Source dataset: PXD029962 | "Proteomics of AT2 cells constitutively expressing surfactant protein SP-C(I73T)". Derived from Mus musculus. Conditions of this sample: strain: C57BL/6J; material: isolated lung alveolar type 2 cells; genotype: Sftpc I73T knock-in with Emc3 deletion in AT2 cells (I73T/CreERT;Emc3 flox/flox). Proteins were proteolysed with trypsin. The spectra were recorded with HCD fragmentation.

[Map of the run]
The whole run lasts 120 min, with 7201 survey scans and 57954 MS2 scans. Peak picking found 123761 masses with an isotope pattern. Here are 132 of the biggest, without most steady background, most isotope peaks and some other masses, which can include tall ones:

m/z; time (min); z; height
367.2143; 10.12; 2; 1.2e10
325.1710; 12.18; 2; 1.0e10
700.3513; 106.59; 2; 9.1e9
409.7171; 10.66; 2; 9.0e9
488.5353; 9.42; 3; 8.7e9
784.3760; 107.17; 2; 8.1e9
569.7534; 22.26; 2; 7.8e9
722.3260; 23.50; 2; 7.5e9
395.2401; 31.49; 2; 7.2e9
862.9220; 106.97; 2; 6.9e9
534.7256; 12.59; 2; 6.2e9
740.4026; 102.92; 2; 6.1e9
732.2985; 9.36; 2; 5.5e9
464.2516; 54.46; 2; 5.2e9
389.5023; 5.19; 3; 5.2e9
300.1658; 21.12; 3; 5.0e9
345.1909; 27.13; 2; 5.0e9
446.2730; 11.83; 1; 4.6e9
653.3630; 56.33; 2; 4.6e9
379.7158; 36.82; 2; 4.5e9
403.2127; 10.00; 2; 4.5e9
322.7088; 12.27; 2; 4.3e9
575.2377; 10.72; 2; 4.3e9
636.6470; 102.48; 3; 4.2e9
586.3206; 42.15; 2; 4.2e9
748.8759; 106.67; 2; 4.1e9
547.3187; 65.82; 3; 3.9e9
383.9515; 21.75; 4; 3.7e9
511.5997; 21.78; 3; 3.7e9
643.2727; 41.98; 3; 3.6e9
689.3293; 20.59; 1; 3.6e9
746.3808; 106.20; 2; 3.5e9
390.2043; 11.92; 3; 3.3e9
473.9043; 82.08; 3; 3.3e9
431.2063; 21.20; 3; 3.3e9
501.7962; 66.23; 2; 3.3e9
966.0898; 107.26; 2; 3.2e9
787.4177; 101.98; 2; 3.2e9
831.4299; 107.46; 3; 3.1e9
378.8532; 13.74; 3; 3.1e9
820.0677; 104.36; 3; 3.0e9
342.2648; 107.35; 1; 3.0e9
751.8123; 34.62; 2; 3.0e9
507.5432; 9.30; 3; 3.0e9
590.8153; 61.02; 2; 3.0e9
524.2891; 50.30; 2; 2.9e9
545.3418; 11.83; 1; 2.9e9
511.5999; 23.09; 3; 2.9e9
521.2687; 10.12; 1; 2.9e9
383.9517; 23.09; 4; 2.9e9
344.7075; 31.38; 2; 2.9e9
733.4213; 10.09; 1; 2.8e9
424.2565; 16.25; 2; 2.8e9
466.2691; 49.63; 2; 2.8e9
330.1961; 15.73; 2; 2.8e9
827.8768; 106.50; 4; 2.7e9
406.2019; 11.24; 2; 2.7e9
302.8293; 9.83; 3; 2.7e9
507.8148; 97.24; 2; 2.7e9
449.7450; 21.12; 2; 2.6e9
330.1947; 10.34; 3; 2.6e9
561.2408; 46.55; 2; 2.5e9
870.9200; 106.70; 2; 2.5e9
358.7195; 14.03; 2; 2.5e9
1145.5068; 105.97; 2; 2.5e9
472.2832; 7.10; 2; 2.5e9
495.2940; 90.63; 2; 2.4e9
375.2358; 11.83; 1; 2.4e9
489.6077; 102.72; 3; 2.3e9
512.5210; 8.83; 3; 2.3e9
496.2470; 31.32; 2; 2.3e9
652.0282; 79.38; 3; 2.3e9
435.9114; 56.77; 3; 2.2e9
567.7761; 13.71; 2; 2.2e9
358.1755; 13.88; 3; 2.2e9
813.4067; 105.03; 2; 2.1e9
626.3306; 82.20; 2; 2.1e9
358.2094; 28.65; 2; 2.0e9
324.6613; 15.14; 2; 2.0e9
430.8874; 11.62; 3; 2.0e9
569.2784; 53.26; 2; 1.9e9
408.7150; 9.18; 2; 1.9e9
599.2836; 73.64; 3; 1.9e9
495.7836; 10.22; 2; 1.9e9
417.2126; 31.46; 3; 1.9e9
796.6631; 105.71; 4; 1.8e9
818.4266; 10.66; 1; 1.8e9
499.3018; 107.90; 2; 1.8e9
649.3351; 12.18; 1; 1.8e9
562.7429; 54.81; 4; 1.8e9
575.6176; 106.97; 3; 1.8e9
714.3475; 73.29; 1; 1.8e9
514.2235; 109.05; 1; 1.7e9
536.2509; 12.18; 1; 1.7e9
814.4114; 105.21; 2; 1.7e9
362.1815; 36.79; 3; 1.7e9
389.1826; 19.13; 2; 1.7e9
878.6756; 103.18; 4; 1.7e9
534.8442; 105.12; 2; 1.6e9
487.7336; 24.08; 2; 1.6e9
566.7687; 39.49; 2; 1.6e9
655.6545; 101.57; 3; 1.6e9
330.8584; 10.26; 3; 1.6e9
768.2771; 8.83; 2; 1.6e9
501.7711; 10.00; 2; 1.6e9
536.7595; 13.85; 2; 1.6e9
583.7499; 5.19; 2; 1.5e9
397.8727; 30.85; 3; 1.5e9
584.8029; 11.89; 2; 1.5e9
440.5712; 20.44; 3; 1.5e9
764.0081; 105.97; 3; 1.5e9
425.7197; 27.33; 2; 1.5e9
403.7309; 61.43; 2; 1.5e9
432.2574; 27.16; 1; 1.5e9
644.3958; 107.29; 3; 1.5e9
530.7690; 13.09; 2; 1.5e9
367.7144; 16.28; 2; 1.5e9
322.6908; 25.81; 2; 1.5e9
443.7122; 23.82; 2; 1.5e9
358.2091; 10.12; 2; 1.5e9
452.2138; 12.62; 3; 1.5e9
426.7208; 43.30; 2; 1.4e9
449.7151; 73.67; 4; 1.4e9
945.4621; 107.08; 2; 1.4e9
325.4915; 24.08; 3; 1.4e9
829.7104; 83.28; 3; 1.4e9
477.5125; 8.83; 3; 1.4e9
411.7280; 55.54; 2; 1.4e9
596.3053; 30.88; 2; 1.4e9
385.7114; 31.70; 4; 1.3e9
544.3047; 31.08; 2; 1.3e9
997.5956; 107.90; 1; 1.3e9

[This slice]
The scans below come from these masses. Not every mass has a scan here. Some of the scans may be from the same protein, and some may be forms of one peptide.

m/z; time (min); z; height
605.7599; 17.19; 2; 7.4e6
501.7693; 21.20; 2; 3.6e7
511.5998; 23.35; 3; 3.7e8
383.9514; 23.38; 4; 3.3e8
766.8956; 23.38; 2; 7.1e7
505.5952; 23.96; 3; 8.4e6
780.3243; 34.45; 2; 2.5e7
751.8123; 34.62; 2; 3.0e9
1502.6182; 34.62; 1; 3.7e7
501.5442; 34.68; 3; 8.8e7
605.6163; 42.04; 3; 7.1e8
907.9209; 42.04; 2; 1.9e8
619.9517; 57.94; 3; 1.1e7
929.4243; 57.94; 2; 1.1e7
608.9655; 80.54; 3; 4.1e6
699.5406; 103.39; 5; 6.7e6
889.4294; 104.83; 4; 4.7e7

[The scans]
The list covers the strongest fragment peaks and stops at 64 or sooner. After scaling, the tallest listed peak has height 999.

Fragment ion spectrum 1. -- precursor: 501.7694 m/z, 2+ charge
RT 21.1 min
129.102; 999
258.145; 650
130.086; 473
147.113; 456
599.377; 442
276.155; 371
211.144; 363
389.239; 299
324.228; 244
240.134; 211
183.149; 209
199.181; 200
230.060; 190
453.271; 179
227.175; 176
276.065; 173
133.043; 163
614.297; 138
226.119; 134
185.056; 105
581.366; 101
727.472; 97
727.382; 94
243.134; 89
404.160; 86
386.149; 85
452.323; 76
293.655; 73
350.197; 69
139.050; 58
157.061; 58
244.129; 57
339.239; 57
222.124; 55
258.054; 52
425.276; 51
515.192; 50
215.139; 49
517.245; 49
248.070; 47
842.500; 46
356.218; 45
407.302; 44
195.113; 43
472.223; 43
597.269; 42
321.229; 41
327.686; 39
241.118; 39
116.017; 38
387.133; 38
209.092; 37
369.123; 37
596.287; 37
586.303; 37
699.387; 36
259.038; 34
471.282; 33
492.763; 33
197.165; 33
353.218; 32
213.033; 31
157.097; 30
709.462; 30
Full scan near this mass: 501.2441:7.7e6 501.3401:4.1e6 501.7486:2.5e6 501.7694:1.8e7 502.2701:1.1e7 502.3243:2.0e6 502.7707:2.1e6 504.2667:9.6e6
Candidate: C(+57.02)DKPLLEK (99%)
Ions assigned: 129.102 y1-H2O, 258.145 y2-H2O, 130.086 y1-NH3, 147.113 y1, 599.377 y5, 276.155 y2, 211.144 internal PL, 389.239 y3, 324.228 internal PLL, 183.149 internal PL-CO, 199.181 internal LL-CO, 453.271 internal PLLE, 227.175 internal LL, 276.065 b2, 133.043 a1, 614.297 b5, 581.366 y5-H2O, 727.472 y6, 727.382 b6, 243.134 internal LE, 404.160 b3, 386.149 b3-H2O, 452.323 internal KPLL, 244.129 internal DK, 339.239 internal KPL, 258.054 b2-H2O, 215.139 internal LE-CO, 248.070 a2, 842.500 y7, 356.218 internal LLE, 597.269 b5-NH3, 387.133 b3-NH3, 596.287 b5-H2O, 586.303 a5, 699.387 a6, 492.763 precursor-H2O²⁺, 709.462 y6-H2O

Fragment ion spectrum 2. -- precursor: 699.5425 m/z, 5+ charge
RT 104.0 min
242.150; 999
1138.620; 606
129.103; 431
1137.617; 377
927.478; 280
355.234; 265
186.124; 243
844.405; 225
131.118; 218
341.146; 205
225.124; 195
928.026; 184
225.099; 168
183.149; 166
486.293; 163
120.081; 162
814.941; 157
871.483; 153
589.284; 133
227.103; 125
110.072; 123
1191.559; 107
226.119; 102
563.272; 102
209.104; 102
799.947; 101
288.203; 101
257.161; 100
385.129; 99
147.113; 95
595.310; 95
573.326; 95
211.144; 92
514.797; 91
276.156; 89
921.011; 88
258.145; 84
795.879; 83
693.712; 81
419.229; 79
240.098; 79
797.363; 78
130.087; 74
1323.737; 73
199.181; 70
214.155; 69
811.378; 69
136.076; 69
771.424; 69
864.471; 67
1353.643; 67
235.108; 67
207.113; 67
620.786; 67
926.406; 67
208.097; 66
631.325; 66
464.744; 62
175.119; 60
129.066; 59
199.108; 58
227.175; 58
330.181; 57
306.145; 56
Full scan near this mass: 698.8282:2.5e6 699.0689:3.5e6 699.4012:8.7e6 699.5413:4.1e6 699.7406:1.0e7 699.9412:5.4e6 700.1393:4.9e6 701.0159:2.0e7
Candidate: SHC(+57.02)IAEVEKDAIPENLPPLTADFAEDKD(-18.01)VC(+57.02)K (20%) or SHC(+57.02)IAEVEKDAIPENLPPLT(-18.01)ADFAEDKDVC(+57.02)K (5%)
Ions assigned (best match): 129.103 y1-H2O, 844.405 y15²⁺, 225.099 b2, 120.081 imm F, 110.072 imm H, 563.272 y15³⁺, 385.129 b3, 147.113 y1, 795.879 y14²⁺, 797.363 b7, 130.087 y1-NH3, 1353.643 b12, 620.786 b11²⁺, 926.406 b8, 631.325 y5

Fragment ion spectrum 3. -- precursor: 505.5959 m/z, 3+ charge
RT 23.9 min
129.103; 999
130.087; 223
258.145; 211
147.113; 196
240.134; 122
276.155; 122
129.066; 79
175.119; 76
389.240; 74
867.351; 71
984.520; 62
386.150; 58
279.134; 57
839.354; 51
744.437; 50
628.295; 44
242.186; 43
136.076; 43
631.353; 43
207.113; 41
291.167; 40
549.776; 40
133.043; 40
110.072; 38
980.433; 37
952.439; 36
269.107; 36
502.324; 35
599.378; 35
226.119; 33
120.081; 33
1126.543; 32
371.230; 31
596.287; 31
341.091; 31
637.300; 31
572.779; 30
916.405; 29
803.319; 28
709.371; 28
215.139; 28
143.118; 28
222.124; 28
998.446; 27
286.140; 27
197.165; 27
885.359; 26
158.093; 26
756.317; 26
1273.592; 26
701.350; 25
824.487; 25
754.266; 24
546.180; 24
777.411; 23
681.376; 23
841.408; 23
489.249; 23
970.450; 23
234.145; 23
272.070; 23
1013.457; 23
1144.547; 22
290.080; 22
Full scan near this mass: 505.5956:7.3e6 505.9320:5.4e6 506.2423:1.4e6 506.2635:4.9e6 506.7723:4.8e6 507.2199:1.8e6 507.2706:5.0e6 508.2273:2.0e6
Relative to scan 1, this peptide measures about 512.24 Da heavier. Shared peaks include that scan's y1, y2, y3 and y5. Moved by the same mass: that scan's b3 to 916.405 (b7 here), b5 to 1126.543 (b9 here).
Candidate: LKEC(+57.02)C(+57.02)D(-18.01)KPLLEK (90%)
Ions assigned: 129.103 y1-H2O, 130.087 y1-NH3, 258.145 y2-H2O, 147.113 y1, 276.155 y2, 389.240 y3, 984.520 y8, 386.150 internal C(+57.02)D(-18.01)K, 628.295 y10-H2O²⁺, 242.186 b2, 133.043 imm C(cam), 502.324 y4, 599.378 y5, 1126.543 b9, 371.230 b3, 637.300 y10²⁺, 572.779 y9²⁺, 916.405 b7, 1273.592 y10, 701.350 y11²⁺, 824.487 y7, 546.180 internal C(+57.02)C(+57.02)D(-18.01)K, 1013.457 b8, 1144.547 y9

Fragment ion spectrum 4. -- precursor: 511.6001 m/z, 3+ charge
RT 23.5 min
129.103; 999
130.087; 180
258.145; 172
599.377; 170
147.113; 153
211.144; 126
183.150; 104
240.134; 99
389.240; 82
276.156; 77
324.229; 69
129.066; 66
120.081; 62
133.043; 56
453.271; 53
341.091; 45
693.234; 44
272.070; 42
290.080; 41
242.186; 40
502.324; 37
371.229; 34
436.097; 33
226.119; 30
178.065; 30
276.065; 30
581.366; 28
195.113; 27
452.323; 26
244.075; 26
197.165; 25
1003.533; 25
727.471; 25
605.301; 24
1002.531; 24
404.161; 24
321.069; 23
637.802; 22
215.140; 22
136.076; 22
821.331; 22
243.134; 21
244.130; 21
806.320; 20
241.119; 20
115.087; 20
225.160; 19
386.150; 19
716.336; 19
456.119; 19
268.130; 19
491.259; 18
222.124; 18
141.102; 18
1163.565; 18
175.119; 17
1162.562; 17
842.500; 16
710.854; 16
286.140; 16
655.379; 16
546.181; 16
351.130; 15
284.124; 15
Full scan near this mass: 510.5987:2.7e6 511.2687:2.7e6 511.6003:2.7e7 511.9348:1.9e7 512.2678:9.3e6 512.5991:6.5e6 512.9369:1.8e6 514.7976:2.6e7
Against scan 3, this peptide measures about 18.01 Da heavier. Shared peaks include scan 3's b2, b3, y1, y2, y3, y4 and y5. Moved by the same mass: scan 3's y7 to 842.500, y8 to 1002.531, y9 to 1162.562.
Candidate: LKEC(+57.02)C(+57.02)DKPLLEK (99%)
Ions assigned: 129.103 y1-H2O, 130.087 y1-NH3, 258.145 y2-H2O, 599.377 y5, 147.113 y1, 389.240 y3, 276.156 y2, 324.229 internal PLL, 133.043 imm C(cam), 453.271 internal PLLE, 242.186 b2, 502.324 y4, 371.229 b3, 436.097 internal C(+57.02)C(+57.02)D, 581.366 y5-H2O, 452.323 internal KPLL, 1003.533 y8 M+1, 727.471 y6, 1002.531 y8, 404.161 internal C(+57.02)DK, 806.320 b6, 225.160 b2-NH3, 1163.565 y9 M+1, 1162.562 y9, 842.500 y7

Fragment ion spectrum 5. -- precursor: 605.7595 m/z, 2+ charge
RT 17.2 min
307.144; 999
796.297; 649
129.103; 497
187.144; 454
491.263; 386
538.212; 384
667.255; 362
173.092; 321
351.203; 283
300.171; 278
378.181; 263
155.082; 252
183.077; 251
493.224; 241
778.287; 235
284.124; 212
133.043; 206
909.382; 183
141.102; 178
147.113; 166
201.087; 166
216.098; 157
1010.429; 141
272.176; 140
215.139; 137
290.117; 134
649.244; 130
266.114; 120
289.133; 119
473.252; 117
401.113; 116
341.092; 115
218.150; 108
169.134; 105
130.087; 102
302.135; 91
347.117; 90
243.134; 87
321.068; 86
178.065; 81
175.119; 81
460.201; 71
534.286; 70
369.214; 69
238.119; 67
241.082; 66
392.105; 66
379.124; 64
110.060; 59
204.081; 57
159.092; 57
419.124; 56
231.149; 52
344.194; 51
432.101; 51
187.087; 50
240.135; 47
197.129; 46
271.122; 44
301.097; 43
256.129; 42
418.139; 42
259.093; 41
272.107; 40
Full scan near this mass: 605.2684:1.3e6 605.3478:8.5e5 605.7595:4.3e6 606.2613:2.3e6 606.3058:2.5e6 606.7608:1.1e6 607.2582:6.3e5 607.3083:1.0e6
Candidate: EATLEEC(+57.02)C(+57.02)AK (99%)
Ions assigned: 796.297 y6, 129.103 y1-H2O, 538.212 y4, 667.255 y5, 173.092 a2, 378.181 y3, 183.077 b2-H2O, 778.287 y6-H2O, 284.124 b3-H2O, 133.043 imm C(cam), 909.382 y7, 147.113 y1, 201.087 b2, 1010.429 y8, 649.244 y5-H2O, 401.113 internal EEC(+57.02)-H2O, 218.150 y2, 130.087 y1-NH3, 302.135 b3, 392.105 internal C(+57.02)C(+57.02)A, 419.124 internal EEC(+57.02)

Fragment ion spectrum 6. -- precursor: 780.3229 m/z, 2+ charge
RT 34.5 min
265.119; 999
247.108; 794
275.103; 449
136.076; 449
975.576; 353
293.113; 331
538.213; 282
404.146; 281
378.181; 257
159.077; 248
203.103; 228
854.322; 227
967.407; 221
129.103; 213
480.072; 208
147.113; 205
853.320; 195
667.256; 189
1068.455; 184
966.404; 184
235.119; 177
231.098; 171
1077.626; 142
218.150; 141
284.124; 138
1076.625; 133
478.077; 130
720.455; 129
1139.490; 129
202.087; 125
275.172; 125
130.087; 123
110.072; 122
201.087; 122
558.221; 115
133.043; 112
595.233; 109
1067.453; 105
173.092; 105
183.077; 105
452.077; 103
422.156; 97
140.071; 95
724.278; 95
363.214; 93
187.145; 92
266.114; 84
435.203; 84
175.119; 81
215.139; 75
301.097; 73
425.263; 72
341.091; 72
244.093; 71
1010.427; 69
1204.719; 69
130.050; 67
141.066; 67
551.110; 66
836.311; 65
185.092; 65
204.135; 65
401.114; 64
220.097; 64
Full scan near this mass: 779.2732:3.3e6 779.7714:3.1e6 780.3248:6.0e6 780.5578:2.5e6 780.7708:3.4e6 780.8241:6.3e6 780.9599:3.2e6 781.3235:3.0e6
Candidate: EYEATLE(+57.02)EC(+57.02)C(+57.02)AK (45%) or EYEATLEE(+57.02)C(+57.02)C(+57.02)AK (25%)
Ions assigned (best match): 265.119 a2, 275.103 b2-H2O, 136.076 imm Y, 293.113 b2, 538.213 y4, 404.146 b3-H2O, 378.181 y3, 967.407 y7 M+1, 129.103 y1-H2O, 147.113 y1, 853.320 y6, 667.256 y5, 966.404 y7, 218.150 y2, 130.087 y1-NH3, 133.043 imm C(cam), 1067.453 y8, 422.156 b3

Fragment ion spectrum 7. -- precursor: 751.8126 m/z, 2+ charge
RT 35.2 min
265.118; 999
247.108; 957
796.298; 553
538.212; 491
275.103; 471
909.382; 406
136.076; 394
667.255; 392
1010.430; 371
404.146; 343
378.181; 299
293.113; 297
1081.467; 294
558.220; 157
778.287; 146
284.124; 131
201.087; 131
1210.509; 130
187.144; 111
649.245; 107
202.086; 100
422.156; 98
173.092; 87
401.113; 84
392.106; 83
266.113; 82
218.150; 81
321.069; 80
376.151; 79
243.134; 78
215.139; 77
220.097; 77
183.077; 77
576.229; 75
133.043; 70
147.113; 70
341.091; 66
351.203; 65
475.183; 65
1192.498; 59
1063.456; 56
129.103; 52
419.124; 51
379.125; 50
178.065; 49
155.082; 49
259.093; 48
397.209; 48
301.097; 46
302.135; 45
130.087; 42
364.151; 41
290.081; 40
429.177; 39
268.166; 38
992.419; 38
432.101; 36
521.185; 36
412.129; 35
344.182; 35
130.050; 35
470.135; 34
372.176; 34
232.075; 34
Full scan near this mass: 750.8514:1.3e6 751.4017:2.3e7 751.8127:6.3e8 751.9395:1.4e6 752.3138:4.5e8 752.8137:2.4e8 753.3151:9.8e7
Compared with scan 5, this peptide measures about 292.11 Da heavier. Recurring here: that scan's y1, y2, y3, y4, y5, y6, y7 and y8.
Candidate: EYEATLEEC(+57.02)C(+57.02)AK (99%)
Ions assigned: 265.118 a2, 796.298 y6, 538.212 y4, 275.103 b2-H2O, 909.382 y7, 136.076 imm Y, 667.255 y5, 1010.430 y8, 404.146 b3-H2O, 378.181 y3, 293.113 b2, 1081.467 y9, 778.287 y6-H2O, 284.124 internal EAT-H2O, 201.087 internal EA, 1210.509 y10, 187.144 internal TL-CO, 649.245 y5-H2O, 422.156 b3, 173.092 internal AT, 401.113 internal EEC(+57.02)-H2O, 392.106 internal C(+57.02)C(+57.02)A, 218.150 y2, 321.069 internal C(+57.02)C(+57.02), 243.134 internal LE, 215.139 internal TL, 183.077 internal EA-H2O, 576.229 b5-H2O, 133.043 imm C(cam), 147.113 y1, 475.183 b4-H2O, 1192.498 y10-H2O, 1063.456 y9-H2O, 129.103 y1-H2O, 419.124 internal EEC(+57.02), 155.082 internal AT-H2O, 259.093 internal EE, 302.135 internal EAT, 130.087 y1-NH3, 364.151 internal YEA, 290.081 internal EC(+57.02), 992.419 y8-H2O, 521.185 y4-NH3, 344.182 internal TLE, 372.176 internal LEE, 232.075 internal C(+57.02)A

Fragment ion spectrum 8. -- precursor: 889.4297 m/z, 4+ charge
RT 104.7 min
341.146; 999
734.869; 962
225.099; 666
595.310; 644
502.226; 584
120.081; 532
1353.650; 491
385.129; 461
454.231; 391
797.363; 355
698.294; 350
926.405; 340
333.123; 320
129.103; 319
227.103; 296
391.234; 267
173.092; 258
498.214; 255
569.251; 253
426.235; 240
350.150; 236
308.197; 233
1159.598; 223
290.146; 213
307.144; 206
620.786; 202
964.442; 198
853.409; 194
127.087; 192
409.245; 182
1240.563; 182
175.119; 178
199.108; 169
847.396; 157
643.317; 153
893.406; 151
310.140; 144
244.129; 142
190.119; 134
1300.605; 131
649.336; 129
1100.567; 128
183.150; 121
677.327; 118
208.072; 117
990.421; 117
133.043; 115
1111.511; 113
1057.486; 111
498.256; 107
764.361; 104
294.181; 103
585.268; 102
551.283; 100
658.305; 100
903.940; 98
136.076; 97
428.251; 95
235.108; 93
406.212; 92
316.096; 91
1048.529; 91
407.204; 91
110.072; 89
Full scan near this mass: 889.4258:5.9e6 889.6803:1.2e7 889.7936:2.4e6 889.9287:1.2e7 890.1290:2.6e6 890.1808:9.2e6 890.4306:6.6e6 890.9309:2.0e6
Candidate: no confident match

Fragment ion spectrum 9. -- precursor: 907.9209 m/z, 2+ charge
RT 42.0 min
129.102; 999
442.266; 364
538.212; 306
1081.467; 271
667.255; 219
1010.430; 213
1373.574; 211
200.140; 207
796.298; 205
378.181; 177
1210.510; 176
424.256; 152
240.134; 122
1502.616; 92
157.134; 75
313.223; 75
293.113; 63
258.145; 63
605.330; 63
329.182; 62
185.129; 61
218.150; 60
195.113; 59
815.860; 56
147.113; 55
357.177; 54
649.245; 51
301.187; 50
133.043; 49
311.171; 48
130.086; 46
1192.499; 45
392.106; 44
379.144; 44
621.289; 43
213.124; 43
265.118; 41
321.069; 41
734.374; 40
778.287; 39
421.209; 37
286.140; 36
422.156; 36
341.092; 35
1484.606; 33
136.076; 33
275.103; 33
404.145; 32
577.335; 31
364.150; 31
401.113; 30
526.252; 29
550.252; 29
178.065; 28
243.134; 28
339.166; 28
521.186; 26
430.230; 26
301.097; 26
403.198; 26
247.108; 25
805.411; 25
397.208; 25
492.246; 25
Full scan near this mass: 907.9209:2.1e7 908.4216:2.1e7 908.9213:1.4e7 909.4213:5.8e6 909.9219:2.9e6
Against scan 7, this peptide measures about 312.22 Da heavier. Recurring here: that scan's y2, y3, y4, y5, y6, y8, y9 and y10. Moved by the same mass: that scan's b2 to 605.330 (b5 here), b3 to 734.374 (b6 here).
Candidate: LAKEYEATLEEC(+57.02)C(+57.02)AK (99%)
Ions assigned: 129.102 y1-H2O, 442.266 b4, 538.212 y4, 1081.467 y9, 667.255 y5, 1010.430 y8, 1373.574 y11, 200.140 y2-H2O, 796.298 y6, 378.181 y3, 1210.510 y10, 424.256 b4-H2O, 240.134 internal KE-H2O, 1502.616 y12, 157.134 a2, 313.223 b3, 293.113 internal EY, 258.145 internal KE, 605.330 b5, 329.182 internal AKE, 185.129 b2, 218.150 y2, 815.860 y13²⁺, 147.113 y1, 649.245 y5-H2O, 133.043 imm C(cam), 311.171 internal AKE-H2O, 130.086 y1-NH3, 1192.499 y10-H2O, 392.106 internal C(+57.02)C(+57.02)A, 265.118 internal EY-CO, 321.069 internal C(+57.02)C(+57.02), 734.374 b6, 778.287 y6-H2O, 421.209 internal KEY, 422.156 internal EYE, 1484.606 y12-H2O, 136.076 imm Y, 275.103 internal EY-H2O, 404.145 internal EYE-H2O, 577.335 a5, 364.150 internal YEA, 550.252 internal KEYE, 243.134 internal LE, 521.186 y4-NH3, 403.198 internal KEY-H2O, 805.411 b7, 492.246 internal AKEY

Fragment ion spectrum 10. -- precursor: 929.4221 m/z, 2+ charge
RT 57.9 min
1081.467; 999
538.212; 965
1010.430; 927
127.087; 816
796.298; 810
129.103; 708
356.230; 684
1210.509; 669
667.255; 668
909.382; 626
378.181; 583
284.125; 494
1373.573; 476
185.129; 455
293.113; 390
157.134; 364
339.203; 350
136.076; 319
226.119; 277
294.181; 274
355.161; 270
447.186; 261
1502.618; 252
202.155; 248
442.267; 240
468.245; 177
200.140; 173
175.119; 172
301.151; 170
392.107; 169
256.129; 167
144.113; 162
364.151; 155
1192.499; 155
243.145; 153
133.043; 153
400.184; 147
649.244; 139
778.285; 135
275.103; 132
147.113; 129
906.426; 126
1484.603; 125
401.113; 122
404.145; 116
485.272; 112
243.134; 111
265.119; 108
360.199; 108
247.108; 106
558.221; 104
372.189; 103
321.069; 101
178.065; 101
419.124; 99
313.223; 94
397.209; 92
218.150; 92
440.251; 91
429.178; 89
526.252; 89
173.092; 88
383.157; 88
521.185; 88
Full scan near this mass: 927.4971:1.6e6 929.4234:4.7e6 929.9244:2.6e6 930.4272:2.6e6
Compared with scan 9, this peptide measures about 43.00 Da heavier. Shared peaks include that scan's y4, y5, y6, y8, y9, y10, y11 and y12. Moved by the same mass: scan 9's b3 to 356.230, b4 to 485.272.
Candidate: LAK(+43.01)EYEATLEEC(+57.02)C(+57.02)AK (90%)
Ions assigned: 1081.467 y9, 538.212 y4, 1010.430 y8, 796.298 y6, 129.103 y1-H2O, 356.230 b3, 1210.509 y10, 667.255 y5, 909.382 y7, 378.181 y3, 1373.573 y11, 185.129 b2, 293.113 internal EY, 157.134 a2, 339.203 b3-NH3, 136.076 imm Y, 1502.618 y12, 468.245 b4-NH3, 200.140 y2-H2O, 301.151 internal K(+43.01)E, 392.107 internal C(+57.02)C(+57.02)A, 364.151 internal YEA, 1192.499 y10-H2O, 243.145 internal AK(+43.01), 133.043 imm C(cam), 649.244 y5-H2O, 778.285 y6-H2O, 275.103 internal EY-H2O, 147.113 y1, 1484.603 y12-H2O, 401.113 internal EEC(+57.02)-H2O, 485.272 b4, 243.134 internal LE, 265.119 internal EY-CO, 372.189 internal AK(+43.01)E, 321.069 internal C(+57.02)C(+57.02), 419.124 internal EEC(+57.02), 218.150 y2, 173.092 internal AT, 521.185 y4-NH3

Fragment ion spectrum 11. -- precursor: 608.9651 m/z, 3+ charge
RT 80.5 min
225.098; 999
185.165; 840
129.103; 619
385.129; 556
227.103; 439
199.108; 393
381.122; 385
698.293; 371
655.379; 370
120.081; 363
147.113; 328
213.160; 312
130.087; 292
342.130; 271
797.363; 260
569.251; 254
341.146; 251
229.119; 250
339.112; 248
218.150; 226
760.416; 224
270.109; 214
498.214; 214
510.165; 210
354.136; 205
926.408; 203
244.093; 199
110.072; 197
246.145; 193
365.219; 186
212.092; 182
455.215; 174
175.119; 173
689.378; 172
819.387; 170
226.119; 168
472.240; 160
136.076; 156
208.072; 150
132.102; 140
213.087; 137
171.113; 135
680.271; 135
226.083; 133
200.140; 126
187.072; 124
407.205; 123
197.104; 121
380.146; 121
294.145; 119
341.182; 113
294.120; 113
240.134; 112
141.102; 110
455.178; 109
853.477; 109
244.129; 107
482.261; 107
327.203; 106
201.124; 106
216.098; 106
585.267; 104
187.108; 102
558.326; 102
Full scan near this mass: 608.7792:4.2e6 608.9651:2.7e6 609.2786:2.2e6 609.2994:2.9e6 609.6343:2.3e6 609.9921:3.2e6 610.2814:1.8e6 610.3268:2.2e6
Candidate: SHC(+57.02)IAEVEKDAIPENL (99%)
Ions assigned: 225.098 b2, 385.129 b3, 698.293 b6, 797.363 b7, 569.251 b5, 341.146 internal PEN, 229.119 y2-NH3, 498.214 b4, 926.408 b8, 110.072 imm H, 246.145 y2, 455.215 y4-NH3, 472.240 y4, 132.102 y1, 197.104 a2, 585.267 b10²⁺

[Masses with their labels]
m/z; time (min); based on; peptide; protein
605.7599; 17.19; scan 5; EATLEEC(+57.02)C(+57.02)AK; ALB of Bos taurus, a contaminant
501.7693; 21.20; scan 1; C(+57.02)DKPLLEK; ALB of Bos taurus, a contaminant
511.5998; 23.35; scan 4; LKEC(+57.02)C(+57.02)DKPLLEK; ALB of Bos taurus, a contaminant
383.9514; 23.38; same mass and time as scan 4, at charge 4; LKEC(+57.02)C(+57.02)DKPLLEK; ALB of Bos taurus, a contaminant
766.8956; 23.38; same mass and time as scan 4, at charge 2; LKEC(+57.02)C(+57.02)DKPLLEK; ALB of Bos taurus, a contaminant
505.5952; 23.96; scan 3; LKEC(+57.02)C(+57.02)D(-18.01)KPLLEK; ALB of Bos taurus, a contaminant
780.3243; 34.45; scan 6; EYEATLE(+57.02)EC(+57.02)C(+57.02)AK (only a guess); ALB of Bos taurus, a contaminant, if the peptide is right
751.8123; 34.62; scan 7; EYEATLEEC(+57.02)C(+57.02)AK; ALB of Bos taurus, a contaminant
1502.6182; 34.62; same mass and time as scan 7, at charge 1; EYEATLEEC(+57.02)C(+57.02)AK; ALB of Bos taurus, a contaminant
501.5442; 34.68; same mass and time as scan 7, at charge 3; EYEATLEEC(+57.02)C(+57.02)AK; ALB of Bos taurus, a contaminant
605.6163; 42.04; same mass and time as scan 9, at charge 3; LAKEYEATLEEC(+57.02)C(+57.02)AK; ALB of Bos taurus, a contaminant
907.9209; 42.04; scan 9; LAKEYEATLEEC(+57.02)C(+57.02)AK; ALB of Bos taurus, a contaminant
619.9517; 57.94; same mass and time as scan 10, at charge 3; LAK(+43.01)EYEATLEEC(+57.02)C(+57.02)AK; ALB of Bos taurus, a contaminant
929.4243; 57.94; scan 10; LAK(+43.01)EYEATLEEC(+57.02)C(+57.02)AK; ALB of Bos taurus, a contaminant
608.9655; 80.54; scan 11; SHC(+57.02)IAEVEKDAIPENL; ALB of Bos taurus, a contaminant
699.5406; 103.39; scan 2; SHC(+57.02)IAEVEKDAIPENLPPLTADFAEDKD(-18.01)VC(+57.02)K (only a guess); ALB of Bos taurus, a contaminant, if the peptide is right
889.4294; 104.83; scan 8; unlabelled; -

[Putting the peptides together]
- Scans 1, 3, 4, 5, 7, 9, 10 and 11: 6 peptides of Albumin (ALB, P02769, Bos taurus), a common contaminant. These scans cover residues 298-325 and 372-386 of its 607 residues. Scans 2 and 6 may belong here too.